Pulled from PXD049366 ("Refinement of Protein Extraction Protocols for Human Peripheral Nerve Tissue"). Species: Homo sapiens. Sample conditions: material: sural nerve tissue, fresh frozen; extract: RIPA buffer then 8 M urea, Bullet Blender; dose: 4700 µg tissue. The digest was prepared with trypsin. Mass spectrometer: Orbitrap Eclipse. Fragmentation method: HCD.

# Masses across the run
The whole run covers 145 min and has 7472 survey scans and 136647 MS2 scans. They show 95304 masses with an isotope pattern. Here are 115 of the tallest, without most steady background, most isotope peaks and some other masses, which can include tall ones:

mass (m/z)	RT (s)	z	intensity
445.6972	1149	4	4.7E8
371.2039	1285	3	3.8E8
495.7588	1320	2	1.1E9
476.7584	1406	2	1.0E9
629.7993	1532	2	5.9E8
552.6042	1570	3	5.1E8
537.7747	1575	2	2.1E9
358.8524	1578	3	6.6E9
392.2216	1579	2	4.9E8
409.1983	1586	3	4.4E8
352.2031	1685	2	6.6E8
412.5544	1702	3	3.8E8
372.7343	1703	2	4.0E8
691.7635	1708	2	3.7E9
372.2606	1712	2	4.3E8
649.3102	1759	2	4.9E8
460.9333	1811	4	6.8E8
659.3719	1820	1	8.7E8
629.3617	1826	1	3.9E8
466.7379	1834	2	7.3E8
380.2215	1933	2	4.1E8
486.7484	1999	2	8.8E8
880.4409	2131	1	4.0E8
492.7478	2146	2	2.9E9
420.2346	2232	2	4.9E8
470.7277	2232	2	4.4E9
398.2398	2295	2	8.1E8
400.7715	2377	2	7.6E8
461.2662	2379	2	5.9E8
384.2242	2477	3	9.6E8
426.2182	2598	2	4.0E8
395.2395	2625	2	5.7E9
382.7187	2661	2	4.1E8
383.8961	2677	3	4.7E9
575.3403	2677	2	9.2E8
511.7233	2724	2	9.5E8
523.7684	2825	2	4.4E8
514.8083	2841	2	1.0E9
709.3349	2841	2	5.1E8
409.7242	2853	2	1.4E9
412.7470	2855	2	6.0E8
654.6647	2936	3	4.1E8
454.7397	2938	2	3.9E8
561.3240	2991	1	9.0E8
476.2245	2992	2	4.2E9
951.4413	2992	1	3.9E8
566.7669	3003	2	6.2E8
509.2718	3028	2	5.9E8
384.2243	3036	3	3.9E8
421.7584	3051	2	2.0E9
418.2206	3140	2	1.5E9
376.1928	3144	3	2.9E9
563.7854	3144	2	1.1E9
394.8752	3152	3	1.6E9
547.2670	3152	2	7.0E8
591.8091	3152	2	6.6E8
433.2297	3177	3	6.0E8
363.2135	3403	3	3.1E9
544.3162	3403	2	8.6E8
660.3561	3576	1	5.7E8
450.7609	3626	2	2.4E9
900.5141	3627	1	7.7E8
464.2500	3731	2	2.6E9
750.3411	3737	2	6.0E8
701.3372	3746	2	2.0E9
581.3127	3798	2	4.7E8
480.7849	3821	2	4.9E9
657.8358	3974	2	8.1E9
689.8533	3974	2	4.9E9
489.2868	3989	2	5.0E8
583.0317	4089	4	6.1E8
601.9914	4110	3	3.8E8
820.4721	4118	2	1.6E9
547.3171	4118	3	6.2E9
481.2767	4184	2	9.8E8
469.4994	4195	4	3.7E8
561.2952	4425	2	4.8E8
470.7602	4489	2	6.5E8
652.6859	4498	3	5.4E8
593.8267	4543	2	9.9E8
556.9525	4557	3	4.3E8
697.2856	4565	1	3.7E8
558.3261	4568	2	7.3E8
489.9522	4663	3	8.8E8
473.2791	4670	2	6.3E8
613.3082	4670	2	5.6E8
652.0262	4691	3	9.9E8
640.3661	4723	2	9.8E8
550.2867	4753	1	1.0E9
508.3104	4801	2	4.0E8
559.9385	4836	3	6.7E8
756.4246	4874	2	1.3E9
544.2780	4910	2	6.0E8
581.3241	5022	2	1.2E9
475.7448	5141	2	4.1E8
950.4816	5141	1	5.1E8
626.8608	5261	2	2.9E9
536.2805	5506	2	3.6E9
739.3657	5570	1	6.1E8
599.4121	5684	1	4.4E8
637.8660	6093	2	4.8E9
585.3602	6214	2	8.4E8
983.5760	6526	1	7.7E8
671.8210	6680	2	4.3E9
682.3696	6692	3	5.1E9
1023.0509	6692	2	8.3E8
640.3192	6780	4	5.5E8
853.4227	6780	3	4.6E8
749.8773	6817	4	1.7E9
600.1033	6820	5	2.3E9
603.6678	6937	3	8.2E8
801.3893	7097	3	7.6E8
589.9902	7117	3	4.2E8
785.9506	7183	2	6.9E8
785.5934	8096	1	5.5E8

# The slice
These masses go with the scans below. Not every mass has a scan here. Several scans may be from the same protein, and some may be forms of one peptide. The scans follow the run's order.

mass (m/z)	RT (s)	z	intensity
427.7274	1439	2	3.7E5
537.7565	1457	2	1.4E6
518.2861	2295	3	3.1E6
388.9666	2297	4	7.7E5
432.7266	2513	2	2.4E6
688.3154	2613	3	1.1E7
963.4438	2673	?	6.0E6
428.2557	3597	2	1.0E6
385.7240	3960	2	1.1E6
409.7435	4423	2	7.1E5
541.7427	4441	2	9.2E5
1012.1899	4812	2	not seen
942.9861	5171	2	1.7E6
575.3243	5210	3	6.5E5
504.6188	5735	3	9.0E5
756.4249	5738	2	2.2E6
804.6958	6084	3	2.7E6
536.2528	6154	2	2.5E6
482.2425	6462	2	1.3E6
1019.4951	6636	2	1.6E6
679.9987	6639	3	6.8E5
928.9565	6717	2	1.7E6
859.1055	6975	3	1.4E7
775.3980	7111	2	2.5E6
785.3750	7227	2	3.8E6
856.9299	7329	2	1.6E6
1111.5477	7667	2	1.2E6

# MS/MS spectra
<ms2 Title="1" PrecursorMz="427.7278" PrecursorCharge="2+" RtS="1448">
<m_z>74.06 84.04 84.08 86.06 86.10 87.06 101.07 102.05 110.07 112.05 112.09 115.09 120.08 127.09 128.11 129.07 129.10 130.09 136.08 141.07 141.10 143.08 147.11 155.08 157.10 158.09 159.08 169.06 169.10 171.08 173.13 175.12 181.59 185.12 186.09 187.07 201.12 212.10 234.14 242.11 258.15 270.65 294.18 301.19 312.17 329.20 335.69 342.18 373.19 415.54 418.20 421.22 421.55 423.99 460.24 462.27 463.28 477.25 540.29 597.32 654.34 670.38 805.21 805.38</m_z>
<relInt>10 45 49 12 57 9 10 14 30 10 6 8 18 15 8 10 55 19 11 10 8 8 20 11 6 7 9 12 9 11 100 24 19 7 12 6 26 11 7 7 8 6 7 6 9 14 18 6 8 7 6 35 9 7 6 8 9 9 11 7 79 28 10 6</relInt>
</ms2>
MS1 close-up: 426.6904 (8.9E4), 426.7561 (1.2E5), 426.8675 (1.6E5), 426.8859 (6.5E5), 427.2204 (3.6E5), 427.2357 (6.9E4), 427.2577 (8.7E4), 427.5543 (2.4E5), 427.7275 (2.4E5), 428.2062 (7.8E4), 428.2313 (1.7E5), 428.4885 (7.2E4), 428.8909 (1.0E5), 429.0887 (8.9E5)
Putative peptide: SIGGPNPGR (very strong)
From: NHL repeat-containing protein 2 (NHLRC2, Q8NBF2)
Matched peaks: 86.10 -> imm. L/I, 87.06 -> imm. N, 112.09 -> imm. R-NH3, 158.09 -> y1-NH3, 173.13 -> a2, 175.12 -> y1, 201.12 -> b2, 212.10 -> int. GGP, 258.15 -> b3, 270.65 -> y5 2+, 312.17 -> y3-NH3, 329.20 -> y3, 540.29 -> y5, 597.32 -> y6, 654.34 -> y7

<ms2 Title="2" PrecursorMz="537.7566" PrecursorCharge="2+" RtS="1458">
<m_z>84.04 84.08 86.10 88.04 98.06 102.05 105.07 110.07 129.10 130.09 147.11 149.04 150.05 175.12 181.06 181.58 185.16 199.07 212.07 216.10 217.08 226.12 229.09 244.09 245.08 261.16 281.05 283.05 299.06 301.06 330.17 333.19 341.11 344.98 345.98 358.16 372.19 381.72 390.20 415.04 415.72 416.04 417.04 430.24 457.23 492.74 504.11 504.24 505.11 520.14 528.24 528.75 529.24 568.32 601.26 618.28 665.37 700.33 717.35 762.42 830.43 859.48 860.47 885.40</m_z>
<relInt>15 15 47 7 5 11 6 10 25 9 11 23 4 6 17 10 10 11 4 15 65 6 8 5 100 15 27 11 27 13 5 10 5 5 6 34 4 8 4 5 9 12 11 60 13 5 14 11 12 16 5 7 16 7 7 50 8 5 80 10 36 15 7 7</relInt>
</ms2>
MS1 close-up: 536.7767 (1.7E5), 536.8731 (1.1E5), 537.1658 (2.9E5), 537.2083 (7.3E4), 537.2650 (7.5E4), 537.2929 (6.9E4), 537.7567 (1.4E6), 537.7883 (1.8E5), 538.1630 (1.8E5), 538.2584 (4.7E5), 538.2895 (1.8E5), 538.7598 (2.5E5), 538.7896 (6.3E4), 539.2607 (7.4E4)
Putative peptide: DEIVNNENK (very strong)
From: Protein disulfide-isomerase A3 (PDIA3, P30101)
Matched peaks: 84.04 -> imm. E-H2O, 84.08 -> imm. K-NH3, 86.10 -> imm. L/I, 88.04 -> a1, 102.05 -> imm. E, 129.10 -> y1-H2O, 130.09 -> y1-NH3, 147.11 -> y1, 216.10 -> int. NE-CO, 217.08 -> a2, 229.09 -> int. NN, 244.09 -> int. NE, 245.08 -> b2, 261.16 -> y2, 330.17 -> a3, 358.16 -> b3, 372.19 -> y3-H2O, 390.20 -> y3, 415.72 -> y7 2+, 457.23 -> b4, 504.24 -> y4, 528.75 -> precursor-H2O 2+, 529.24 -> precursor-NH3 2+, 601.26 -> y5-NH3, 618.28 -> y5, 700.33 -> y6-NH3, 717.35 -> y6, 830.43 -> y7

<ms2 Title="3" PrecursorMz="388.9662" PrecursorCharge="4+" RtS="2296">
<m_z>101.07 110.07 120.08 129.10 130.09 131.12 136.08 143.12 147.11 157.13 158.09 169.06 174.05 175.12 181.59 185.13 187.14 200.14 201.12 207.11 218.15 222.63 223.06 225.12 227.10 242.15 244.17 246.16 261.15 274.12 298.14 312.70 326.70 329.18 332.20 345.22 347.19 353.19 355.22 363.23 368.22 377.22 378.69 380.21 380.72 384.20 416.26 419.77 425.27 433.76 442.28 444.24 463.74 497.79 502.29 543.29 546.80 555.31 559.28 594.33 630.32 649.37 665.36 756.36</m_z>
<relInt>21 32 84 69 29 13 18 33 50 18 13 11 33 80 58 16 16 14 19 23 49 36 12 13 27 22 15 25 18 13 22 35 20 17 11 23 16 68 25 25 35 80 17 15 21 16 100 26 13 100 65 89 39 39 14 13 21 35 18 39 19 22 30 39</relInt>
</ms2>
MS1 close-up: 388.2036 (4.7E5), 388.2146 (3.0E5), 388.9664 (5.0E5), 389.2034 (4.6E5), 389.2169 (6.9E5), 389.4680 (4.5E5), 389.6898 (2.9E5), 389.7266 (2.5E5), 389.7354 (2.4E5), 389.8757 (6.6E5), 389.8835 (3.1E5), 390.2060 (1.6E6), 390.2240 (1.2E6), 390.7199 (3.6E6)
Putative peptide: RREPITLQDPEAK (very strong)
From: NADH-cytochrome b5 reductase 2 (CYB5R2, Q6BCY4)
Matched peaks: 101.07 -> imm. Q, 129.10 -> y1-H2O, 130.09 -> y1-NH3, 147.11 -> y1, 200.14 -> y2-H2O, 201.12 -> y2-NH3, 218.15 -> y2, 222.63 -> y4 2+, 298.14 -> int. PEA, 326.70 -> b5 2+, 329.18 -> y3-H2O, 332.20 -> b8 3+, 347.19 -> y3, 368.22 -> b6-H2O 2+, 377.22 -> b6 2+, 433.76 -> b7 2+, 444.24 -> y4, 497.79 -> b8 2+, 546.80 -> b9-NH3 2+, 555.31 -> b9 2+, 559.28 -> y5

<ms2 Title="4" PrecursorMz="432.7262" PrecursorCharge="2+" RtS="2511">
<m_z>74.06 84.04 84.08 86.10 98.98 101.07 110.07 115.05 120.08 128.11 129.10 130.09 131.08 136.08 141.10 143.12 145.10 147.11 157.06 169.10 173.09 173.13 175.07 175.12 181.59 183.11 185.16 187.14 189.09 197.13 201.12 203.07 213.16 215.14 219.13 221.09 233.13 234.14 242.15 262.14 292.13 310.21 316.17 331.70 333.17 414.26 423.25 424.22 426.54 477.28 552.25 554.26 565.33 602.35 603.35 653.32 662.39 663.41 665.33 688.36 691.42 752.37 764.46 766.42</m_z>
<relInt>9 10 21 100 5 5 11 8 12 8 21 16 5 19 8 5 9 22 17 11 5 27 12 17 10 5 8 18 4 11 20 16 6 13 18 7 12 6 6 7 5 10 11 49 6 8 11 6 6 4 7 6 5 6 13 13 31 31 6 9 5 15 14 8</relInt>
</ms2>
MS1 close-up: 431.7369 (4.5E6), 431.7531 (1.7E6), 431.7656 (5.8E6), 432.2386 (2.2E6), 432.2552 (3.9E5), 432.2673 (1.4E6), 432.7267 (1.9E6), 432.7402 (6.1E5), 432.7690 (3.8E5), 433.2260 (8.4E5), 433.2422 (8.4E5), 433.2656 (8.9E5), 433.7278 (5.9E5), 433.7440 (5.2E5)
Putative peptide: SDPAFISK (strong)
From: Heparin cofactor 2 (SERPIND1, P05546)
Matched peaks: 84.08 -> imm. K-NH3, 86.10 -> imm. L/I, 120.08 -> imm. F, 129.10 -> y1-H2O, 130.09 -> y1-NH3, 147.11 -> y1, 175.07 -> a2, 203.07 -> b2, 234.14 -> y2, 316.17 -> int. PAF, 331.70 -> y6 2+, 565.33 -> y5, 662.39 -> y6

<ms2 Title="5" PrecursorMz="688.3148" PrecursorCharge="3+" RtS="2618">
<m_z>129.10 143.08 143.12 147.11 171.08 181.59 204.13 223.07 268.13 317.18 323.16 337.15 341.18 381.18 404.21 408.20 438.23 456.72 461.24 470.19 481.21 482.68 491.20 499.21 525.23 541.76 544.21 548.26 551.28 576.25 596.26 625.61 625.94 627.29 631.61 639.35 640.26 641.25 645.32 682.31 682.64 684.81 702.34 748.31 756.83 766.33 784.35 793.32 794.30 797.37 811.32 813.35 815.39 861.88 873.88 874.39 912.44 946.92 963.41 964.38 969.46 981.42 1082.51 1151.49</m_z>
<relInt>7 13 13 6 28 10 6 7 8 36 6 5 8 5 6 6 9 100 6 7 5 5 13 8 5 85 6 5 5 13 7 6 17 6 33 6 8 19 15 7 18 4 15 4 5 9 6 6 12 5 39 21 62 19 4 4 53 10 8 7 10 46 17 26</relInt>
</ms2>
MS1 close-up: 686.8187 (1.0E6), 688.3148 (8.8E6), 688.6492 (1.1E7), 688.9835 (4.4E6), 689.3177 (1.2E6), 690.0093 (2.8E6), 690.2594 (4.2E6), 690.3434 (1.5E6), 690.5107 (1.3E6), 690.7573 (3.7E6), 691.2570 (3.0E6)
Putative peptide: none found

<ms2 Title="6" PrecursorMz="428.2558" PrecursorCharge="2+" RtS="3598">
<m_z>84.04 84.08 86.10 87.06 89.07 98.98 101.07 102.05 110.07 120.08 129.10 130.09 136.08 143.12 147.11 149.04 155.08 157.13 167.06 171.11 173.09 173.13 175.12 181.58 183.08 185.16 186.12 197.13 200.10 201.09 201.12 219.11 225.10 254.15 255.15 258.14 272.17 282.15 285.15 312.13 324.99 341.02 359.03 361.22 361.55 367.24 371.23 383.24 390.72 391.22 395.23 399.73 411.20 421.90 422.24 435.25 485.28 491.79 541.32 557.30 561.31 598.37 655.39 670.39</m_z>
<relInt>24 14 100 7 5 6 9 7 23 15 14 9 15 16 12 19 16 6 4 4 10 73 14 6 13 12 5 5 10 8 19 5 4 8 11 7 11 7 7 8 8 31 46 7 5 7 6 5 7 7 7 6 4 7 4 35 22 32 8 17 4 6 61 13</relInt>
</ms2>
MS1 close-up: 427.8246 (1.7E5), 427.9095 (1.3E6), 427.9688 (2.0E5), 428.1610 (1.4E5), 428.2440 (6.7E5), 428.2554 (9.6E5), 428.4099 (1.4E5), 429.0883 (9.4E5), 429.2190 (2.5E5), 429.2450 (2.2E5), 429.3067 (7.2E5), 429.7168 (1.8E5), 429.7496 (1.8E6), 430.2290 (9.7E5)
Putative peptide: SLGINVPR (very strong)
From: UTP--glucose-1-phosphate uridylyltransferase (UGP2, Q16851)
Matched peaks: 86.10 -> imm. L/I, 87.06 -> imm. N, 173.13 -> a2, 175.12 -> y1, 201.12 -> b2, 255.15 -> y2-NH3, 258.14 -> b3, 272.17 -> y2, 285.15 -> int. GIN, 485.28 -> y4, 598.37 -> y5, 655.39 -> y6

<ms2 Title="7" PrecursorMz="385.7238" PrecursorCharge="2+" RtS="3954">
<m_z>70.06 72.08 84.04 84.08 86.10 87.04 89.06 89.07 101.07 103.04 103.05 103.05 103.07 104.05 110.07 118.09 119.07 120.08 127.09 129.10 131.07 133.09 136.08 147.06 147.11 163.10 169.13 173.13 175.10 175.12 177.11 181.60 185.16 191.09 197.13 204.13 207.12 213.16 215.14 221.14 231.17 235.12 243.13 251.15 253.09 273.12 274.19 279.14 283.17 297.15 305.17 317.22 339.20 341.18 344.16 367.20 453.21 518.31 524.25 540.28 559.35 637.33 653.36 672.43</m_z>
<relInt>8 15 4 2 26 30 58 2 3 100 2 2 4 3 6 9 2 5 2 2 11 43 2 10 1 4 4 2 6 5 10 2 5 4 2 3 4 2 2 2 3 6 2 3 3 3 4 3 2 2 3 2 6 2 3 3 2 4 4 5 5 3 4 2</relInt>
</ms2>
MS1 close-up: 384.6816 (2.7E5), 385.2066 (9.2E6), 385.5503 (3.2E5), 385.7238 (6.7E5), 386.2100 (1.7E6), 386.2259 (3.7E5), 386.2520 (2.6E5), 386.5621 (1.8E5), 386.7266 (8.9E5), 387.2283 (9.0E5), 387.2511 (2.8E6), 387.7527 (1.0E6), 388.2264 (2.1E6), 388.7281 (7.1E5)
Putative peptide: SGQAPVLV (very weak)
From: Immunoglobulin lambda variable 3-10 (IGLV3-10, A0A075B6K4), if the peptide is right
Matched peaks: 70.06 -> imm. P, 72.08 -> imm. V, 84.04 -> imm. Q-NH3, 86.10 -> imm. L/I, 101.07 -> imm. Q, 118.09 -> y1, 213.16 -> y2-H2O, 231.17 -> y2, 273.12 -> b3, 344.16 -> b4, 540.28 -> b6, 653.36 -> b7

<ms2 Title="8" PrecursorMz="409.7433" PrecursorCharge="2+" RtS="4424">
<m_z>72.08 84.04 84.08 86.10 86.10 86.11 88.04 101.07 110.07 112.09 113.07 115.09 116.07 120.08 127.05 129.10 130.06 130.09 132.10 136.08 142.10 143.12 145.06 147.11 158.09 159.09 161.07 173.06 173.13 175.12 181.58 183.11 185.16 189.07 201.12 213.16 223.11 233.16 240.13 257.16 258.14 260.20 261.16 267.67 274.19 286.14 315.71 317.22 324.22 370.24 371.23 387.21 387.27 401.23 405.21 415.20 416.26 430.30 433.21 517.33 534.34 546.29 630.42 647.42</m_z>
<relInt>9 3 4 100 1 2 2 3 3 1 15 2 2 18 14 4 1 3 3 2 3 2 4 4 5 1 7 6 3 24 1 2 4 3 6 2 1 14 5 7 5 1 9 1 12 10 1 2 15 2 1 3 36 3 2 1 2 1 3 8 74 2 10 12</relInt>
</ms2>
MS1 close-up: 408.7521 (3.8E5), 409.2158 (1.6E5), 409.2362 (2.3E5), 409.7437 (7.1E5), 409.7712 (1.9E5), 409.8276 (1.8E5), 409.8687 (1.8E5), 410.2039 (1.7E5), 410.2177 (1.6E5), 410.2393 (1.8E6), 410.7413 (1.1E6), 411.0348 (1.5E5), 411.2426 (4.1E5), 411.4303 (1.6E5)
Putative peptide: GMISLGLK (strong)
From: Heparin cofactor 2 (SERPIND1, P05546)
Matched peaks: 84.08 -> imm. K-NH3, 86.10 -> imm. L/I, 129.10 -> y1-H2O, 130.09 -> y1-NH3, 147.11 -> y1, 161.07 -> a2, 189.07 -> b2, 240.13 -> int. SLG-H2O, 258.14 -> int. SLG, 260.20 -> y2, 315.71 -> y6 2+, 317.22 -> y3, 371.23 -> int. ISLG, 401.23 -> precursor-NH3 2+, 430.30 -> y4, 517.33 -> y5, 630.42 -> y6

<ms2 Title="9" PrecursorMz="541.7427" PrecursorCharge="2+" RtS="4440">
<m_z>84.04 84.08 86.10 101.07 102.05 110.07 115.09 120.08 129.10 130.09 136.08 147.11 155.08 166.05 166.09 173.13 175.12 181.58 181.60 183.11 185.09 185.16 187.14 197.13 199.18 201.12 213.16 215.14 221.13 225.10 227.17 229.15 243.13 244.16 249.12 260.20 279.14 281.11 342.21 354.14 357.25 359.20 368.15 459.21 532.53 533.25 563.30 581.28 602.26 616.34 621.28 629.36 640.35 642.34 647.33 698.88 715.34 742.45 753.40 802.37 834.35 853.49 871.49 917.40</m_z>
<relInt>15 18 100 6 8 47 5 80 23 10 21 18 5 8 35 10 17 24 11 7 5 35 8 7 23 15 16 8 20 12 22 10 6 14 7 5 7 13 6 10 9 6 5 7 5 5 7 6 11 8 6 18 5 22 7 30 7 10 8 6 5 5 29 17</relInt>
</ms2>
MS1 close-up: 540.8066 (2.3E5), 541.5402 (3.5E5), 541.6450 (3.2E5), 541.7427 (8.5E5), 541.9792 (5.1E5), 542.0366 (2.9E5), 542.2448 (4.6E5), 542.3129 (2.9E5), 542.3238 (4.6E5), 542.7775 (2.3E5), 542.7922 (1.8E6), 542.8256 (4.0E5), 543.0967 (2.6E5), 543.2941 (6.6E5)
Putative peptide: TFSHELSDF (weak)
From: Protein disulfide-isomerase A3 (PDIA3, P30101), if the peptide is right
Matched peaks: 84.04 -> imm. E-H2O, 86.10 -> imm. L/I, 102.05 -> imm. E, 110.07 -> imm. H, 120.08 -> imm. F, 166.09 -> y1, 221.13 -> a2, 249.12 -> b2, 281.11 -> y2, 354.14 -> int. SHE, 368.15 -> y3, 459.21 -> b8 2+, 602.26 -> b5, 715.34 -> b6, 802.37 -> b7, 834.35 -> y7, 917.40 -> b8

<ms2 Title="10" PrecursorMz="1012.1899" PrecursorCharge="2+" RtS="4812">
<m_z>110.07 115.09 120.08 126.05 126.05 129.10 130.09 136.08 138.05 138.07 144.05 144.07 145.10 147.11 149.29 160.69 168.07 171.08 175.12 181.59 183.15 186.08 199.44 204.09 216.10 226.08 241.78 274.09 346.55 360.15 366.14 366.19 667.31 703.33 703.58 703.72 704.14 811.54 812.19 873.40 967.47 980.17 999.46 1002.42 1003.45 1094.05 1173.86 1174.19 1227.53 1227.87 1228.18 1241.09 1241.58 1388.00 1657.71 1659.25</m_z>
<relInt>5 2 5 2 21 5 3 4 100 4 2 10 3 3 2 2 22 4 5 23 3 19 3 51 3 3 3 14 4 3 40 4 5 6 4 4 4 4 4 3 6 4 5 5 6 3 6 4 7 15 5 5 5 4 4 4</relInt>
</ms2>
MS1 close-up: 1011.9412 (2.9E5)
Putative peptide: unassigned

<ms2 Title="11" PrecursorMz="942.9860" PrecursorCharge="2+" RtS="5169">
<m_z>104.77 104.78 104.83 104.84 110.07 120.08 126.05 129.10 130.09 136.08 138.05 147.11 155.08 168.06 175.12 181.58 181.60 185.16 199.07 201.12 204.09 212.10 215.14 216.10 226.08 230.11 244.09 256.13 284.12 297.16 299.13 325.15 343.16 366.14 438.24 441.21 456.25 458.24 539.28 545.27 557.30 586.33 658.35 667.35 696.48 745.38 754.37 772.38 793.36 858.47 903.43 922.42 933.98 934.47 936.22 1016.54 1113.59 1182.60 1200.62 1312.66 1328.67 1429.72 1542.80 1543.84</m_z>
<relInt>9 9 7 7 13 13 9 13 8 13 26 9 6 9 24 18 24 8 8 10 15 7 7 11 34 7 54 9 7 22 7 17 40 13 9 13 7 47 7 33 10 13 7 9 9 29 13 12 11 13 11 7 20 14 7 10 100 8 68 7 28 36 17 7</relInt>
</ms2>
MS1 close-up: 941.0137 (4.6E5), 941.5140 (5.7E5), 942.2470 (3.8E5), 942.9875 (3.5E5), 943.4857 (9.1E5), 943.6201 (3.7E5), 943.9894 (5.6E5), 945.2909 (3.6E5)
Putative peptide: NVEITEQLANGRHFTR (strong)
From: ATPase family AAA domain-containing protein 2 (ATAD2, Q6PL18)
Matched peaks: 110.07 -> imm. H, 120.08 -> imm. F, 175.12 -> y1, 325.15 -> b3-H2O, 343.16 -> b3, 438.24 -> b4-H2O, 456.25 -> b4, 539.28 -> b5-H2O, 557.30 -> b5, 933.98 -> precursor-H2O 2+, 934.47 -> precursor-NH3 2+, 1182.60 -> y10-NH3, 1328.67 -> y11, 1429.72 -> y12, 1542.80 -> y13

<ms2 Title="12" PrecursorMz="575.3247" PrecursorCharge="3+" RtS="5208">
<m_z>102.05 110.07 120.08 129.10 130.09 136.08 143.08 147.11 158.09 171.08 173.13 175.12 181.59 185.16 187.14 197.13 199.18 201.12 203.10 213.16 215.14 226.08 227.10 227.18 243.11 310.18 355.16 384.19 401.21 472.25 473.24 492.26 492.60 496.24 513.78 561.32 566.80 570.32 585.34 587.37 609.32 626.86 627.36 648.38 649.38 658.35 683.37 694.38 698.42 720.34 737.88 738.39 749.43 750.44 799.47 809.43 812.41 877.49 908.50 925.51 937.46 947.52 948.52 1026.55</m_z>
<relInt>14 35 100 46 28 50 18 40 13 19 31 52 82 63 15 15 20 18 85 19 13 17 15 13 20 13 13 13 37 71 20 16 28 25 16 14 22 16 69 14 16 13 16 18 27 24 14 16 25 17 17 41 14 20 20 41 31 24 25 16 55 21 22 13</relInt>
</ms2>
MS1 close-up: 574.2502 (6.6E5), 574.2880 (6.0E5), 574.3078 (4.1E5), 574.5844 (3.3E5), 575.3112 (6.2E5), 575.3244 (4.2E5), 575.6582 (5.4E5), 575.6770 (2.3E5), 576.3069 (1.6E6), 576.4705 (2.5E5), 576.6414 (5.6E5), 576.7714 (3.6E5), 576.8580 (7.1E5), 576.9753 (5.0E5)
Putative peptide: KQSEPLEITLLAPER (very strong)
From: Tenascin (TNC, P24821)
Matched peaks: 102.05 -> imm. E, 120.08 -> b2-H2O 2+, 158.09 -> y1-NH3, 175.12 -> y1, 384.19 -> y3-NH3, 401.21 -> y3, 472.25 -> y4, 513.78 -> b9 2+, 561.32 -> b10-H2O 2+, 570.32 -> b10 2+, 585.34 -> y5, 626.86 -> b11 2+, 627.36 -> b11 2+ iso1, 683.37 -> b6, 698.42 -> y6, 799.47 -> y7, 812.41 -> b7, 925.51 -> b8, 1026.55 -> b9

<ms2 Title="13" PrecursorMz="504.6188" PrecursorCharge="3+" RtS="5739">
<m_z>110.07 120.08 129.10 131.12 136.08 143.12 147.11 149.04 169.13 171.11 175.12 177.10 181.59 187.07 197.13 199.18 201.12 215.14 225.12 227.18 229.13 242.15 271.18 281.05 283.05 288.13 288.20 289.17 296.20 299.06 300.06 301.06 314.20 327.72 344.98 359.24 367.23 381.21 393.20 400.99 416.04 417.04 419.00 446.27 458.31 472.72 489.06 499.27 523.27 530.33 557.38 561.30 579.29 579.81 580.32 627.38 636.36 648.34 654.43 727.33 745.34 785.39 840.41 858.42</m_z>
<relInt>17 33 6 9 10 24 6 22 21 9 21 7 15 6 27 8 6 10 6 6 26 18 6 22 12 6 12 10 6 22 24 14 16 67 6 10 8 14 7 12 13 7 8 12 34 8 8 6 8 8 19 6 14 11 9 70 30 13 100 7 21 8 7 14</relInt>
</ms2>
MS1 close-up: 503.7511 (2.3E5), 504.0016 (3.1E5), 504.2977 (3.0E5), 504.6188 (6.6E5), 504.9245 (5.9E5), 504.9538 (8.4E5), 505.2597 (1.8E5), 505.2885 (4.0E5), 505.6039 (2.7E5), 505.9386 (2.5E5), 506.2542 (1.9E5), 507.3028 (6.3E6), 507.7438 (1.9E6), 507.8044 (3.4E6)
Putative peptide: GLESTAGEIPVVAIR (very strong)
From: Protein disulfide-isomerase A3 (PDIA3, P30101)
Matched peaks: 143.12 -> a2, 171.11 -> b2, 175.12 -> y1, 271.18 -> y2-NH3, 288.20 -> y2, 296.20 -> int. PVV, 327.72 -> y6 2+, 359.24 -> y3, 367.23 -> int. PVVA, 458.31 -> y4, 557.38 -> y5, 654.43 -> y6, 727.33 -> b8-H2O, 745.34 -> b8, 840.41 -> b9-H2O, 858.42 -> b9

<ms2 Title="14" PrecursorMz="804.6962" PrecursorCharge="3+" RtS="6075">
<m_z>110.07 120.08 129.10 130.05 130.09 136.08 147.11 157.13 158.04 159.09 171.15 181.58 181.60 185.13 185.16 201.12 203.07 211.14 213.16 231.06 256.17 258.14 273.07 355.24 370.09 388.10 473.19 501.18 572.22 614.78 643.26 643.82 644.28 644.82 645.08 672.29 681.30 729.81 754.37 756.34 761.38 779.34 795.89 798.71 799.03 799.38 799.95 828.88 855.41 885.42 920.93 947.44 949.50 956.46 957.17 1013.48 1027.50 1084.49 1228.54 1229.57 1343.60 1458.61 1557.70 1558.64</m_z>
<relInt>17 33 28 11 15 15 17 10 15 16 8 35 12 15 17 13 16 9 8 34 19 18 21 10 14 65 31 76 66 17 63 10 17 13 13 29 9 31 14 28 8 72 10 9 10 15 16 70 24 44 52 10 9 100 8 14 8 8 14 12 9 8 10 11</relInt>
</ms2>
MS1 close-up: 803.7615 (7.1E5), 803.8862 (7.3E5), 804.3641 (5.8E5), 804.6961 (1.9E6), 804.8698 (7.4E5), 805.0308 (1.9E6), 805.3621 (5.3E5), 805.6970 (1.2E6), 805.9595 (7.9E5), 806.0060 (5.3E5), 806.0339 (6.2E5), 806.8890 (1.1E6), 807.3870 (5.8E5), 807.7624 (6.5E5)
Putative peptide: DQQEAALVDM[+15.9949]VNDGVEDLRC[+47.9847]K (very weak)
From: Glutathione S-transferase P (GSTP1, P09211), if the peptide is right
Matched peaks: 129.10 -> y1-H2O, 130.09 -> y1-NH3, 147.11 -> y1, 157.13 -> int. AL-CO, 185.13 -> int. AL, 185.16 -> int. LV-CO, 213.16 -> int. LV, 256.17 -> int. AAL, 355.24 -> int. AALV, 501.18 -> b4, 572.22 -> b5, 643.26 -> b6, 756.34 -> b7, 779.34 -> y13 2+, 799.03 -> precursor-NH3 3+, 828.88 -> y14 2+, 855.41 -> b8, 885.42 -> y15 2+, 920.93 -> y16 2+, 947.44 -> y17-H2O 2+, 956.46 -> y17 2+

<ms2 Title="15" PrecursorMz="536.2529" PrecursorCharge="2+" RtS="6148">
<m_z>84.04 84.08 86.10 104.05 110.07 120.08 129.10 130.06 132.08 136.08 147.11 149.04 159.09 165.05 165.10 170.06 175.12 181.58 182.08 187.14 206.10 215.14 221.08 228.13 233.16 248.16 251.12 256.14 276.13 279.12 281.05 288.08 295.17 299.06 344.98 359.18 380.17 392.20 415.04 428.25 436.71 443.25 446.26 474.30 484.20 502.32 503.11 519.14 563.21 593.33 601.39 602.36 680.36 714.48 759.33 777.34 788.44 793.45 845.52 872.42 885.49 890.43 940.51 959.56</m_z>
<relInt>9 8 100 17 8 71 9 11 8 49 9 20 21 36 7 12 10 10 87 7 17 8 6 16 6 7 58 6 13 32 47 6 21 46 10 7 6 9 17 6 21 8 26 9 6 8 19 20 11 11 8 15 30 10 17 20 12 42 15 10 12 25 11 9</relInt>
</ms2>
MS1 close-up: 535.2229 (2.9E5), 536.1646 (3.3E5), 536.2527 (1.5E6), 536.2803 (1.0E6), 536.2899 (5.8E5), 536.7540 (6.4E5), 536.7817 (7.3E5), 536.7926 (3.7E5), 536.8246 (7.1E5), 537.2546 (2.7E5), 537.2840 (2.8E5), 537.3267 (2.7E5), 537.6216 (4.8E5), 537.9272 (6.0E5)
Putative peptide: FQDGDLTLY (strong)
From: Glutathione S-transferase P (GSTP1, P09211)
Matched peaks: 84.04 -> imm. Q-NH3, 86.10 -> imm. L/I, 120.08 -> imm. F, 136.08 -> imm. Y, 182.08 -> y1, 276.13 -> b2, 288.08 -> int. DGD, 295.17 -> y2, 443.25 -> int. DLTL, 563.21 -> b5, 759.33 -> b7-H2O, 777.34 -> b7, 872.42 -> b8-H2O, 890.43 -> b8

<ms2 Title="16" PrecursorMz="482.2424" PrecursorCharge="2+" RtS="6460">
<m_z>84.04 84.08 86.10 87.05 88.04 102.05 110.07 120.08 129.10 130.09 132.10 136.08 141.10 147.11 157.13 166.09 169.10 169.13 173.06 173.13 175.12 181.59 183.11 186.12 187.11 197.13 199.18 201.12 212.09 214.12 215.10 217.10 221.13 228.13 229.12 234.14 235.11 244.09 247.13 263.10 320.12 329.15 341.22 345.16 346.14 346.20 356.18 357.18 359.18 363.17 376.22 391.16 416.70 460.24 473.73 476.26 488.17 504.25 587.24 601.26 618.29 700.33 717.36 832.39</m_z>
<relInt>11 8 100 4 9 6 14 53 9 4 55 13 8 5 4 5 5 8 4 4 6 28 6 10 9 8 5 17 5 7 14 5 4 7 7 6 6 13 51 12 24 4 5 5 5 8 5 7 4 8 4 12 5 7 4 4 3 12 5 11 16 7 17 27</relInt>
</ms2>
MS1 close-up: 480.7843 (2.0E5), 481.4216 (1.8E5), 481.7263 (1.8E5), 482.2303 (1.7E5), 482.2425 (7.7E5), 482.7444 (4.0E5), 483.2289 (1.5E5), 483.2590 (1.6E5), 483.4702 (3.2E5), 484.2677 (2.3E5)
Putative peptide: FDGALNVDL (very strong)
From: Tubulin alpha-1A chain (TUBA1A, Q71U36) (or a close relative)
Matched peaks: 86.10 -> imm. L/I, 87.05 -> imm. N, 88.04 -> imm. D, 120.08 -> imm. F, 132.10 -> y1, 173.06 -> int. DG, 186.12 -> int. NV-CO, 187.11 -> int. VD-CO, 214.12 -> int. NV, 215.10 -> int. VD, 228.13 -> int. LN, 229.12 -> y2-H2O, 235.11 -> a2, 244.09 -> int. DGA, 247.13 -> y2, 263.10 -> b2, 320.12 -> b3, 329.15 -> int. NVD, 346.20 -> y3, 357.18 -> int. DGAL, 363.17 -> a4, 391.16 -> b4, 460.24 -> y4, 473.73 -> precursor-NH3 2+, 504.25 -> b5, 601.26 -> b6-NH3, 618.29 -> b6, 700.33 -> b7-NH3, 717.36 -> b7, 832.39 -> b8

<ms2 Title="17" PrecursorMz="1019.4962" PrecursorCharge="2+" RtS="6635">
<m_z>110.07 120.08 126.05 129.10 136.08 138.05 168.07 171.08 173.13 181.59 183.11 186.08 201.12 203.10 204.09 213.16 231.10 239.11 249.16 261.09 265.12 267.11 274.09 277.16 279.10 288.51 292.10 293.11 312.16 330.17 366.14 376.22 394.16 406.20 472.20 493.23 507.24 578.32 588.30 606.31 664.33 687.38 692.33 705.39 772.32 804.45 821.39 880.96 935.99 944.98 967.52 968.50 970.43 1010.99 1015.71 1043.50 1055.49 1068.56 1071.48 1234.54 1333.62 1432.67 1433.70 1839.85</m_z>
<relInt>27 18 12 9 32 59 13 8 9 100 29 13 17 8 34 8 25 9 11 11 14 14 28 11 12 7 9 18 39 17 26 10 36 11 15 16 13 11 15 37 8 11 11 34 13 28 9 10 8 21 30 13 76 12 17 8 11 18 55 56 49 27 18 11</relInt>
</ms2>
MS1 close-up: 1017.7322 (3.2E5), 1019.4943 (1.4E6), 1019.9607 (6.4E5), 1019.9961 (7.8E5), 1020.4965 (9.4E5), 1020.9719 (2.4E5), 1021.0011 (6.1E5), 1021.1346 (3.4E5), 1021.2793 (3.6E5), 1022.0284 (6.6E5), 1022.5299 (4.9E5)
Putative peptide: VTEYLVVYTPTHEGGLEM (very strong)
From: Tenascin (TNC, P24821)
Matched peaks: 110.07 -> imm. H, 136.08 -> imm. Y, 173.13 -> a2, 183.11 -> b2-H2O, 201.12 -> b2, 203.10 -> int. TE-CO, 213.16 -> int. LV, 231.10 -> int. TE, 239.11 -> int. TH, 249.16 -> int. YL-CO, 261.09 -> y2-H2O, 265.12 -> int. YT, 267.11 -> int. HE, 277.16 -> int. YL, 279.10 -> y2, 293.11 -> int. EY, 312.16 -> b3-H2O, 330.17 -> b3, 376.22 -> int. YLV, 394.16 -> int. TEY, 406.20 -> int. EYL, 493.23 -> b4, 507.24 -> int. TEYL, 578.32 -> a5, 588.30 -> b5-H2O, 606.31 -> b5, 687.38 -> b6-H2O, 705.39 -> b6, 772.32 -> y7, 804.45 -> b7, 944.98 -> b17 2+, 967.52 -> b8, 970.43 -> y9, 1010.99 -> precursor-NH3 2+, 1068.56 -> b9, 1071.48 -> y10, 1234.54 -> y11, 1333.62 -> y12, 1432.67 -> y13

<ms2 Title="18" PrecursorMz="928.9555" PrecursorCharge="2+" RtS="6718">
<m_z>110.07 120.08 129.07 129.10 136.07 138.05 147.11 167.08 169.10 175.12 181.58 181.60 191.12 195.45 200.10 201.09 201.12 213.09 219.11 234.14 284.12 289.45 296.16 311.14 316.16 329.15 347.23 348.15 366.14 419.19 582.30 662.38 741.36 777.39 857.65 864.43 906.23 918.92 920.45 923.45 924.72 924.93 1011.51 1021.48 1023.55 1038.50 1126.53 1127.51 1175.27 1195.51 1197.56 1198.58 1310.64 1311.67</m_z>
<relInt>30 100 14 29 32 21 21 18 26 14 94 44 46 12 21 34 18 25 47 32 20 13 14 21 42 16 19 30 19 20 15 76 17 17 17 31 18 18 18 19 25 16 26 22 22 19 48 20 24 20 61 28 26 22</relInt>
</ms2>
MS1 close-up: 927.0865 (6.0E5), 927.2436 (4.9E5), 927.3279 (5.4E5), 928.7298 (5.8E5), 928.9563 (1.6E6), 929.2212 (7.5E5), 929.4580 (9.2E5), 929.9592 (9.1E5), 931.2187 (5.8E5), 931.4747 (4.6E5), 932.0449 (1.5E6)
Compared with scan 4, this peptide measures about 992.46 Da heavier. The peaks in common include scan 4's y1, y2 and y6. Moved by the same mass: scan 4's b2 to 1195.51 (b11 here).
Putative peptide: FAEAQIADFSDPAFISK (very strong)
From: Heparin cofactor 2 (SERPIND1, P05546)
Matched peaks: 120.08 -> imm. F, 129.10 -> y1-H2O, 147.11 -> y1, 169.10 -> int. PA, 191.12 -> a2, 200.10 -> int. AQ, 201.09 -> int. AE, 201.12 -> int. IS, 213.09 -> int. DP, 219.11 -> b2, 234.14 -> y2, 284.12 -> int. DPA, 316.16 -> int. PAF, 347.23 -> y3, 348.15 -> b3, 419.19 -> b4, 662.38 -> y6, 864.43 -> y8, 920.45 -> precursor-NH3 2+, 1011.51 -> y9, 1126.53 -> y10, 1195.51 -> b11, 1197.56 -> y11, 1310.64 -> y12

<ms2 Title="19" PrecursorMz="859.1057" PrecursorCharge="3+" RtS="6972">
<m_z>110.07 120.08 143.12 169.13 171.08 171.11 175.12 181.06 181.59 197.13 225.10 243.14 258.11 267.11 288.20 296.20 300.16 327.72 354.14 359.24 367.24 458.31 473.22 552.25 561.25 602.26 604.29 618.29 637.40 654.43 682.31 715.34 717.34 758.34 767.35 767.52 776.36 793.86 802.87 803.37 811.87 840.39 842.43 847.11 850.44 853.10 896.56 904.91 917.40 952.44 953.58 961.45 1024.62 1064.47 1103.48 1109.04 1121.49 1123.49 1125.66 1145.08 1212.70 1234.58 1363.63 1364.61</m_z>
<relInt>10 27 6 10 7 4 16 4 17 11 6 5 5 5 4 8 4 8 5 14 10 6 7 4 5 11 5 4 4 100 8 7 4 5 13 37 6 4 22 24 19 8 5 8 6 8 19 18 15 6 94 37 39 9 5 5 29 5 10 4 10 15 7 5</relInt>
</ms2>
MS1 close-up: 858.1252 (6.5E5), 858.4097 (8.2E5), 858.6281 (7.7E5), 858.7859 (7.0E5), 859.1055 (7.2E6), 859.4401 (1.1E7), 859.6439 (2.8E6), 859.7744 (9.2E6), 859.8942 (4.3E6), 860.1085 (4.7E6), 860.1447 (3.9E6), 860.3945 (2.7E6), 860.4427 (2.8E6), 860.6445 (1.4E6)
Relative to scan 13, this peptide measures about 1063.46 Da heavier. Recurring here: that scan's y1, y2, y3, y4, y6 and y6 2+. Shifted by that mass: scan 13's b2 to 1234.58 (b11 here).
Putative peptide: TFSHELSDFGLESTAGEIPVVAIR (very strong)
From: Protein disulfide-isomerase A3 (PDIA3, P30101)
Matched peaks: 110.07 -> imm. H, 120.08 -> imm. F, 143.12 -> int. GL-CO, 169.13 -> int. PV-CO, 171.11 -> int. GL, 175.12 -> y1, 197.13 -> int. PV, 225.10 -> int. SH, 243.14 -> int. EL, 258.11 -> int. AGE, 267.11 -> int. HE, 288.20 -> y2, 296.20 -> int. PVV, 300.16 -> int. GLE, 327.72 -> y6 2+, 354.14 -> int. SHE, 359.24 -> y3, 367.24 -> int. PVVA, 458.31 -> y4, 473.22 -> b4, 552.25 -> b10-H2O 2+, 561.25 -> b10 2+, 602.26 -> b5, 637.40 -> y6-NH3, 654.43 -> y6, 682.31 -> b12 2+, 715.34 -> b6, 767.35 -> b14-H2O 2+, 767.52 -> y7, 776.36 -> b14 2+, 802.87 -> b15-H2O 2+, 803.37 -> b15-H2O 2+ iso1, 811.87 -> b15 2+, 840.39 -> b16 2+, 853.10 -> precursor-H2O 3+, 896.56 -> y8, 904.91 -> b17 2+, 917.40 -> b8, 952.44 -> b18-H2O 2+, 953.58 -> y9, 961.45 -> b18 2+, 1024.62 -> y10, 1064.47 -> b9, 1103.48 -> b10-H2O, 1109.04 -> b21 2+, 1121.49 -> b10, 1125.66 -> y11, 1212.70 -> y12, 1234.58 -> b11, 1363.63 -> b12

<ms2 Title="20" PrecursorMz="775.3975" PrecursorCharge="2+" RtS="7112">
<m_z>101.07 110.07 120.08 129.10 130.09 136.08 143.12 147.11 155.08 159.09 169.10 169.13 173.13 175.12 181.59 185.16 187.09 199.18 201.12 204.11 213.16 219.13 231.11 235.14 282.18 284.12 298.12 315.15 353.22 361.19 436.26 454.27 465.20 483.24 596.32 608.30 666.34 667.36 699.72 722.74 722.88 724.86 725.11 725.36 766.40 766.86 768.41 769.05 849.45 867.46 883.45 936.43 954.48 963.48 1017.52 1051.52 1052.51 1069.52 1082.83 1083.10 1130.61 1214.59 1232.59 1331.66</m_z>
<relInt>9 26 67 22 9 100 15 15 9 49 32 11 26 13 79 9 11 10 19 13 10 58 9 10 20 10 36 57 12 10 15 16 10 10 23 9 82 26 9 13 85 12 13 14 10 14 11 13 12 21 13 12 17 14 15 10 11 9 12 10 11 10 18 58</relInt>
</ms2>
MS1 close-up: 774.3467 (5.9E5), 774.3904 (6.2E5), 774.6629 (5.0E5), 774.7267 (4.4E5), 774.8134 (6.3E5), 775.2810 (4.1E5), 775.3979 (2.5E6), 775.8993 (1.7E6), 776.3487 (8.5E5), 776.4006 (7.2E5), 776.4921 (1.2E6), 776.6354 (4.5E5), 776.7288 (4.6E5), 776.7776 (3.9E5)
Putative peptide: WQPAIATVDSYVIS (very strong)
From: Tenascin (TNC, P24821)
Matched peaks: 101.07 -> imm. Q, 136.08 -> imm. Y, 159.09 -> imm. W, 169.10 -> int. PA, 185.16 -> int. VI-CO, 201.12 -> y2-H2O, 213.16 -> int. VI, 219.13 -> y2, 282.18 -> int. PAI, 298.12 -> b2-NH3, 315.15 -> b2, 353.22 -> int. PAIA, 454.27 -> int. PAIAT, 465.20 -> int. VDSY, 483.24 -> b4, 596.32 -> b5, 667.36 -> b6, 766.40 -> precursor-H2O 2+, 768.41 -> b7, 849.45 -> b8-H2O, 867.46 -> b8, 883.45 -> y8, 954.48 -> y9, 1051.52 -> b10-H2O, 1052.51 -> b10-NH3, 1069.52 -> b10, 1214.59 -> b11-H2O, 1232.59 -> b11, 1331.66 -> b12

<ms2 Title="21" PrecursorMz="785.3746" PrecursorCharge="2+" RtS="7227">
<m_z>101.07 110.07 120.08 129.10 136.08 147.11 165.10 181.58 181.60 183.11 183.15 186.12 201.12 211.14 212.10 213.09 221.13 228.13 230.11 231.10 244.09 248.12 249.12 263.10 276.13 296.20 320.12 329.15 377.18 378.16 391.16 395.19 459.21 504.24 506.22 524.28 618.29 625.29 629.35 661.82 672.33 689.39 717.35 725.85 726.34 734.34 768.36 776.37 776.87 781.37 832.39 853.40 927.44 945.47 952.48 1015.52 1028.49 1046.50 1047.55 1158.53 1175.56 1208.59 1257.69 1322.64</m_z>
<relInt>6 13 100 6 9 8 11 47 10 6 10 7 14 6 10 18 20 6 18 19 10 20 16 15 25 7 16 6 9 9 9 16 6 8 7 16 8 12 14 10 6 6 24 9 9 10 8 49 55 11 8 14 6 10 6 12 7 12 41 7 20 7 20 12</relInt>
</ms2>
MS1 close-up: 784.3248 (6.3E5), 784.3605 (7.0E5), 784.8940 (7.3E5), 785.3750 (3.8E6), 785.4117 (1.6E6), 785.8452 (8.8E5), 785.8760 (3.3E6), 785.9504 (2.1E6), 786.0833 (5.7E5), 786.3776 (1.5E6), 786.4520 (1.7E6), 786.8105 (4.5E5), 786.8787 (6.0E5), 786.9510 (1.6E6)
Compared with scan 16, this peptide measures about 606.26 Da heavier. Recurring here: scan 16's b2, b3, b4, b5, b6, b7 and b8. Moved by the same mass: scan 16's y2 to 853.40 (y7 here), y3 to 952.48 (y8 here).
Putative peptide: FDGALNVDLTEFQT (very strong)
From: Tubulin alpha-1A chain (TUBA1A, Q71U36) (or a close relative)
Matched peaks: 101.07 -> imm. Q, 120.08 -> imm. F, 228.13 -> int. LN, 230.11 -> y2-H2O, 231.10 -> y2-NH3, 244.09 -> int. DGA, 248.12 -> y2, 263.10 -> b2, 276.13 -> int. FQ, 320.12 -> b3, 329.15 -> int. NVD, 377.18 -> y3-H2O, 378.16 -> y3-NH3, 391.16 -> b4, 395.19 -> y3, 459.21 -> int. DLTE, 504.24 -> b5, 506.22 -> y4-H2O, 618.29 -> b6, 625.29 -> y5, 717.35 -> b7, 776.37 -> precursor-H2O 2+, 776.87 -> precursor-NH3 2+, 832.39 -> b8, 853.40 -> y7, 927.44 -> b9-H2O, 945.47 -> b9, 952.48 -> y8, 1028.49 -> b10-H2O, 1046.50 -> b10, 1158.53 -> b11-NH3, 1175.56 -> b11, 1322.64 -> b12

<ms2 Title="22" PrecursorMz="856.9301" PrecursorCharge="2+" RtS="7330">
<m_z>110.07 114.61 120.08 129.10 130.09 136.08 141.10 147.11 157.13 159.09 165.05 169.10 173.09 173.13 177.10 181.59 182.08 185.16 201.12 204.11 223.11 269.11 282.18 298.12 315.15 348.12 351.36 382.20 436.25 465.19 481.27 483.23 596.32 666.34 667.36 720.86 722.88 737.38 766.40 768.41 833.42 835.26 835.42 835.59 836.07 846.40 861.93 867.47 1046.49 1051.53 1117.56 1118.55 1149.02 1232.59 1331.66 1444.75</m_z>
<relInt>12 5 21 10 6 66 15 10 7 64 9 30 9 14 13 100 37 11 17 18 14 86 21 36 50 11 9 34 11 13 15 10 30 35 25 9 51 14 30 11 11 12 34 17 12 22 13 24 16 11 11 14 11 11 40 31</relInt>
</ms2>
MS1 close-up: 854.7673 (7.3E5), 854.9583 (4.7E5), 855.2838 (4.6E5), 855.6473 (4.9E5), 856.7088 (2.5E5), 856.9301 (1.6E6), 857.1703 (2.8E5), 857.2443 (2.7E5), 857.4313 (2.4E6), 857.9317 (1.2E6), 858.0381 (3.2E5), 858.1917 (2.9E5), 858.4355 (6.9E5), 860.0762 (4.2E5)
Against scan 20, the neutral mass is about 163.07 Da heavier. Shared peaks include that scan's b2, b4, b5, b6, b7, b8, b11 and b12. Moved by the same mass: that scan's y2 to 382.20 (y3 here), y9 to 1117.56 (y10 here).
Putative peptide: WQPAIATVDSYVISY (very strong)
From: Tenascin (TNC, P24821)
Matched peaks: 136.08 -> imm. Y, 141.10 -> int. PA-CO, 159.09 -> imm. W, 169.10 -> int. PA, 173.09 -> int. AT, 173.13 -> int. TV-CO, 182.08 -> y1, 201.12 -> int. TV, 269.11 -> y2, 282.18 -> int. PAI, 298.12 -> b2-NH3, 315.15 -> b2, 382.20 -> y3, 465.19 -> int. VDSY, 481.27 -> y4, 483.23 -> b4, 596.32 -> b5, 667.36 -> b6, 768.41 -> b7, 846.40 -> y7, 867.47 -> b8, 1046.49 -> y9, 1051.53 -> b10-H2O, 1117.56 -> y10, 1232.59 -> b11, 1331.66 -> b12, 1444.75 -> b13

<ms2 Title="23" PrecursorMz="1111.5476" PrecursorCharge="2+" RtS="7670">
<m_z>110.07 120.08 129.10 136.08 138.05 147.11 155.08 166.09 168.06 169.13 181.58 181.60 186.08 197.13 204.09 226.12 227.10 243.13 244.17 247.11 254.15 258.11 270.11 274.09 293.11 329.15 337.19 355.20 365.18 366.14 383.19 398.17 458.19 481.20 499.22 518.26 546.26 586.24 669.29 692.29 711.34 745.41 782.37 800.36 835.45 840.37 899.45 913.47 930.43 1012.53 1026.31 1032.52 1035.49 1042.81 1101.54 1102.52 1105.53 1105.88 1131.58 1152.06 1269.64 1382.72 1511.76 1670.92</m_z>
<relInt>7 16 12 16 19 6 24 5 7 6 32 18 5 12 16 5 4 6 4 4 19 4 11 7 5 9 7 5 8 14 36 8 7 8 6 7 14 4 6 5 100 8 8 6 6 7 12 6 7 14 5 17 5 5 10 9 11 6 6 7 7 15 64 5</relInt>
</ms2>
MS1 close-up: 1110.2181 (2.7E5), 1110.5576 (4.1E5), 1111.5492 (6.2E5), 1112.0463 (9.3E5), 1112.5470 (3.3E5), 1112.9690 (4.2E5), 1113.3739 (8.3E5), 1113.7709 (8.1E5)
Putative peptide: VPGDQTSTIIQELEPGVEYF (very strong)
From: Tenascin (TNC, P24821)
Matched peaks: 120.08 -> imm. F, 136.08 -> imm. Y, 155.08 -> int. PG, 166.09 -> y1, 169.13 -> a2, 197.13 -> b2, 227.10 -> int. EP, 243.13 -> int. EL, 254.15 -> b3, 258.11 -> int. QE, 270.11 -> int. PGD, 293.11 -> int. EY, 329.15 -> y2, 383.19 -> int. EPGV, 398.17 -> int. PGDQ, 458.19 -> y3, 499.22 -> int. PGDQT, 546.26 -> int. PGVEY, 586.24 -> int. PGDQTS, 711.34 -> y6, 840.37 -> y7, 899.45 -> b9, 1012.53 -> b10, 1269.64 -> b12, 1382.72 -> b13, 1511.76 -> b14

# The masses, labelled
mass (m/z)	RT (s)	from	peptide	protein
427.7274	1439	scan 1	SIGGPNPGR	NHLRC2
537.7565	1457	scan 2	DEIVNNENK	PDIA3
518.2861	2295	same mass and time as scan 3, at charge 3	RREPITLQDPEAK	CYB5R2
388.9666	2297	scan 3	RREPITLQDPEAK	CYB5R2
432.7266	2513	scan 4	SDPAFISK	SERPIND1
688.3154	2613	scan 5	unknown	-
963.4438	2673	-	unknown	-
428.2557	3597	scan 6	SLGINVPR	UGP2
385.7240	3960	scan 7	SGQAPVLV (only a guess)	IGLV3-10, if the peptide is right
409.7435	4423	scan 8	GMISLGLK	SERPIND1
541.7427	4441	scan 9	TFSHELSDF (uncertain)	PDIA3, if the peptide is right
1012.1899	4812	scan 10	unknown	-
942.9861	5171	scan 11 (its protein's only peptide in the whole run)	NVEITEQLANGRHFTR	ATAD2 (rests on one peptide)
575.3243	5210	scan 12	KQSEPLEITLLAPER	TNC
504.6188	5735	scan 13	GLESTAGEIPVVAIR	PDIA3
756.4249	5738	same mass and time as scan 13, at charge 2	GLESTAGEIPVVAIR	PDIA3
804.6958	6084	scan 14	DQQEAALVDM[+15.9949]VNDGVEDLRC[+47.9847]K (only a guess)	GSTP1, if the peptide is right
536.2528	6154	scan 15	FQDGDLTLY	GSTP1
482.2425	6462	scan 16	FDGALNVDL	TUBA1A (or a close relative)
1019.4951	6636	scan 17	VTEYLVVYTPTHEGGLEM	TNC
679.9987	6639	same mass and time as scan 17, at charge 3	VTEYLVVYTPTHEGGLEM	TNC
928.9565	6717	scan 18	FAEAQIADFSDPAFISK	SERPIND1
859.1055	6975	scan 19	TFSHELSDFGLESTAGEIPVVAIR	PDIA3
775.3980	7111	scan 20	WQPAIATVDSYVIS	TNC
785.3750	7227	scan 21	FDGALNVDLTEFQT	TUBA1A (or a close relative)
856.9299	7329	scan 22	WQPAIATVDSYVISY	TNC
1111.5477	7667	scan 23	VPGDQTSTIIQELEPGVEYF	TNC

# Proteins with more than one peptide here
- Scans 2, 13 and 19: 3 peptides of Protein disulfide-isomerase A3 (PDIA3, P30101). These scans cover residues 306-329 and 387-395 of its 505 residues. Scan 9 may belong here too.
- Scans 4, 8 and 18: 3 peptides of Heparin cofactor 2 (SERPIND1, P05546). These scans cover residues 163-170 and 245-261 of its 499 residues.
- Scans 12, 17, 20, 22 and 23: 5 peptides of Tenascin (TNC, P24821). These scans cover residues 649-666, 670-689, 1659-1673 and 1819-1833 of its 2201 residues.
- Scans 16 and 21: 2 peptides of Tubulin alpha-1A chain (TUBA1A, Q71U36). These scans cover residues 244-257 of its 451 residues. Each could also come from a close relative.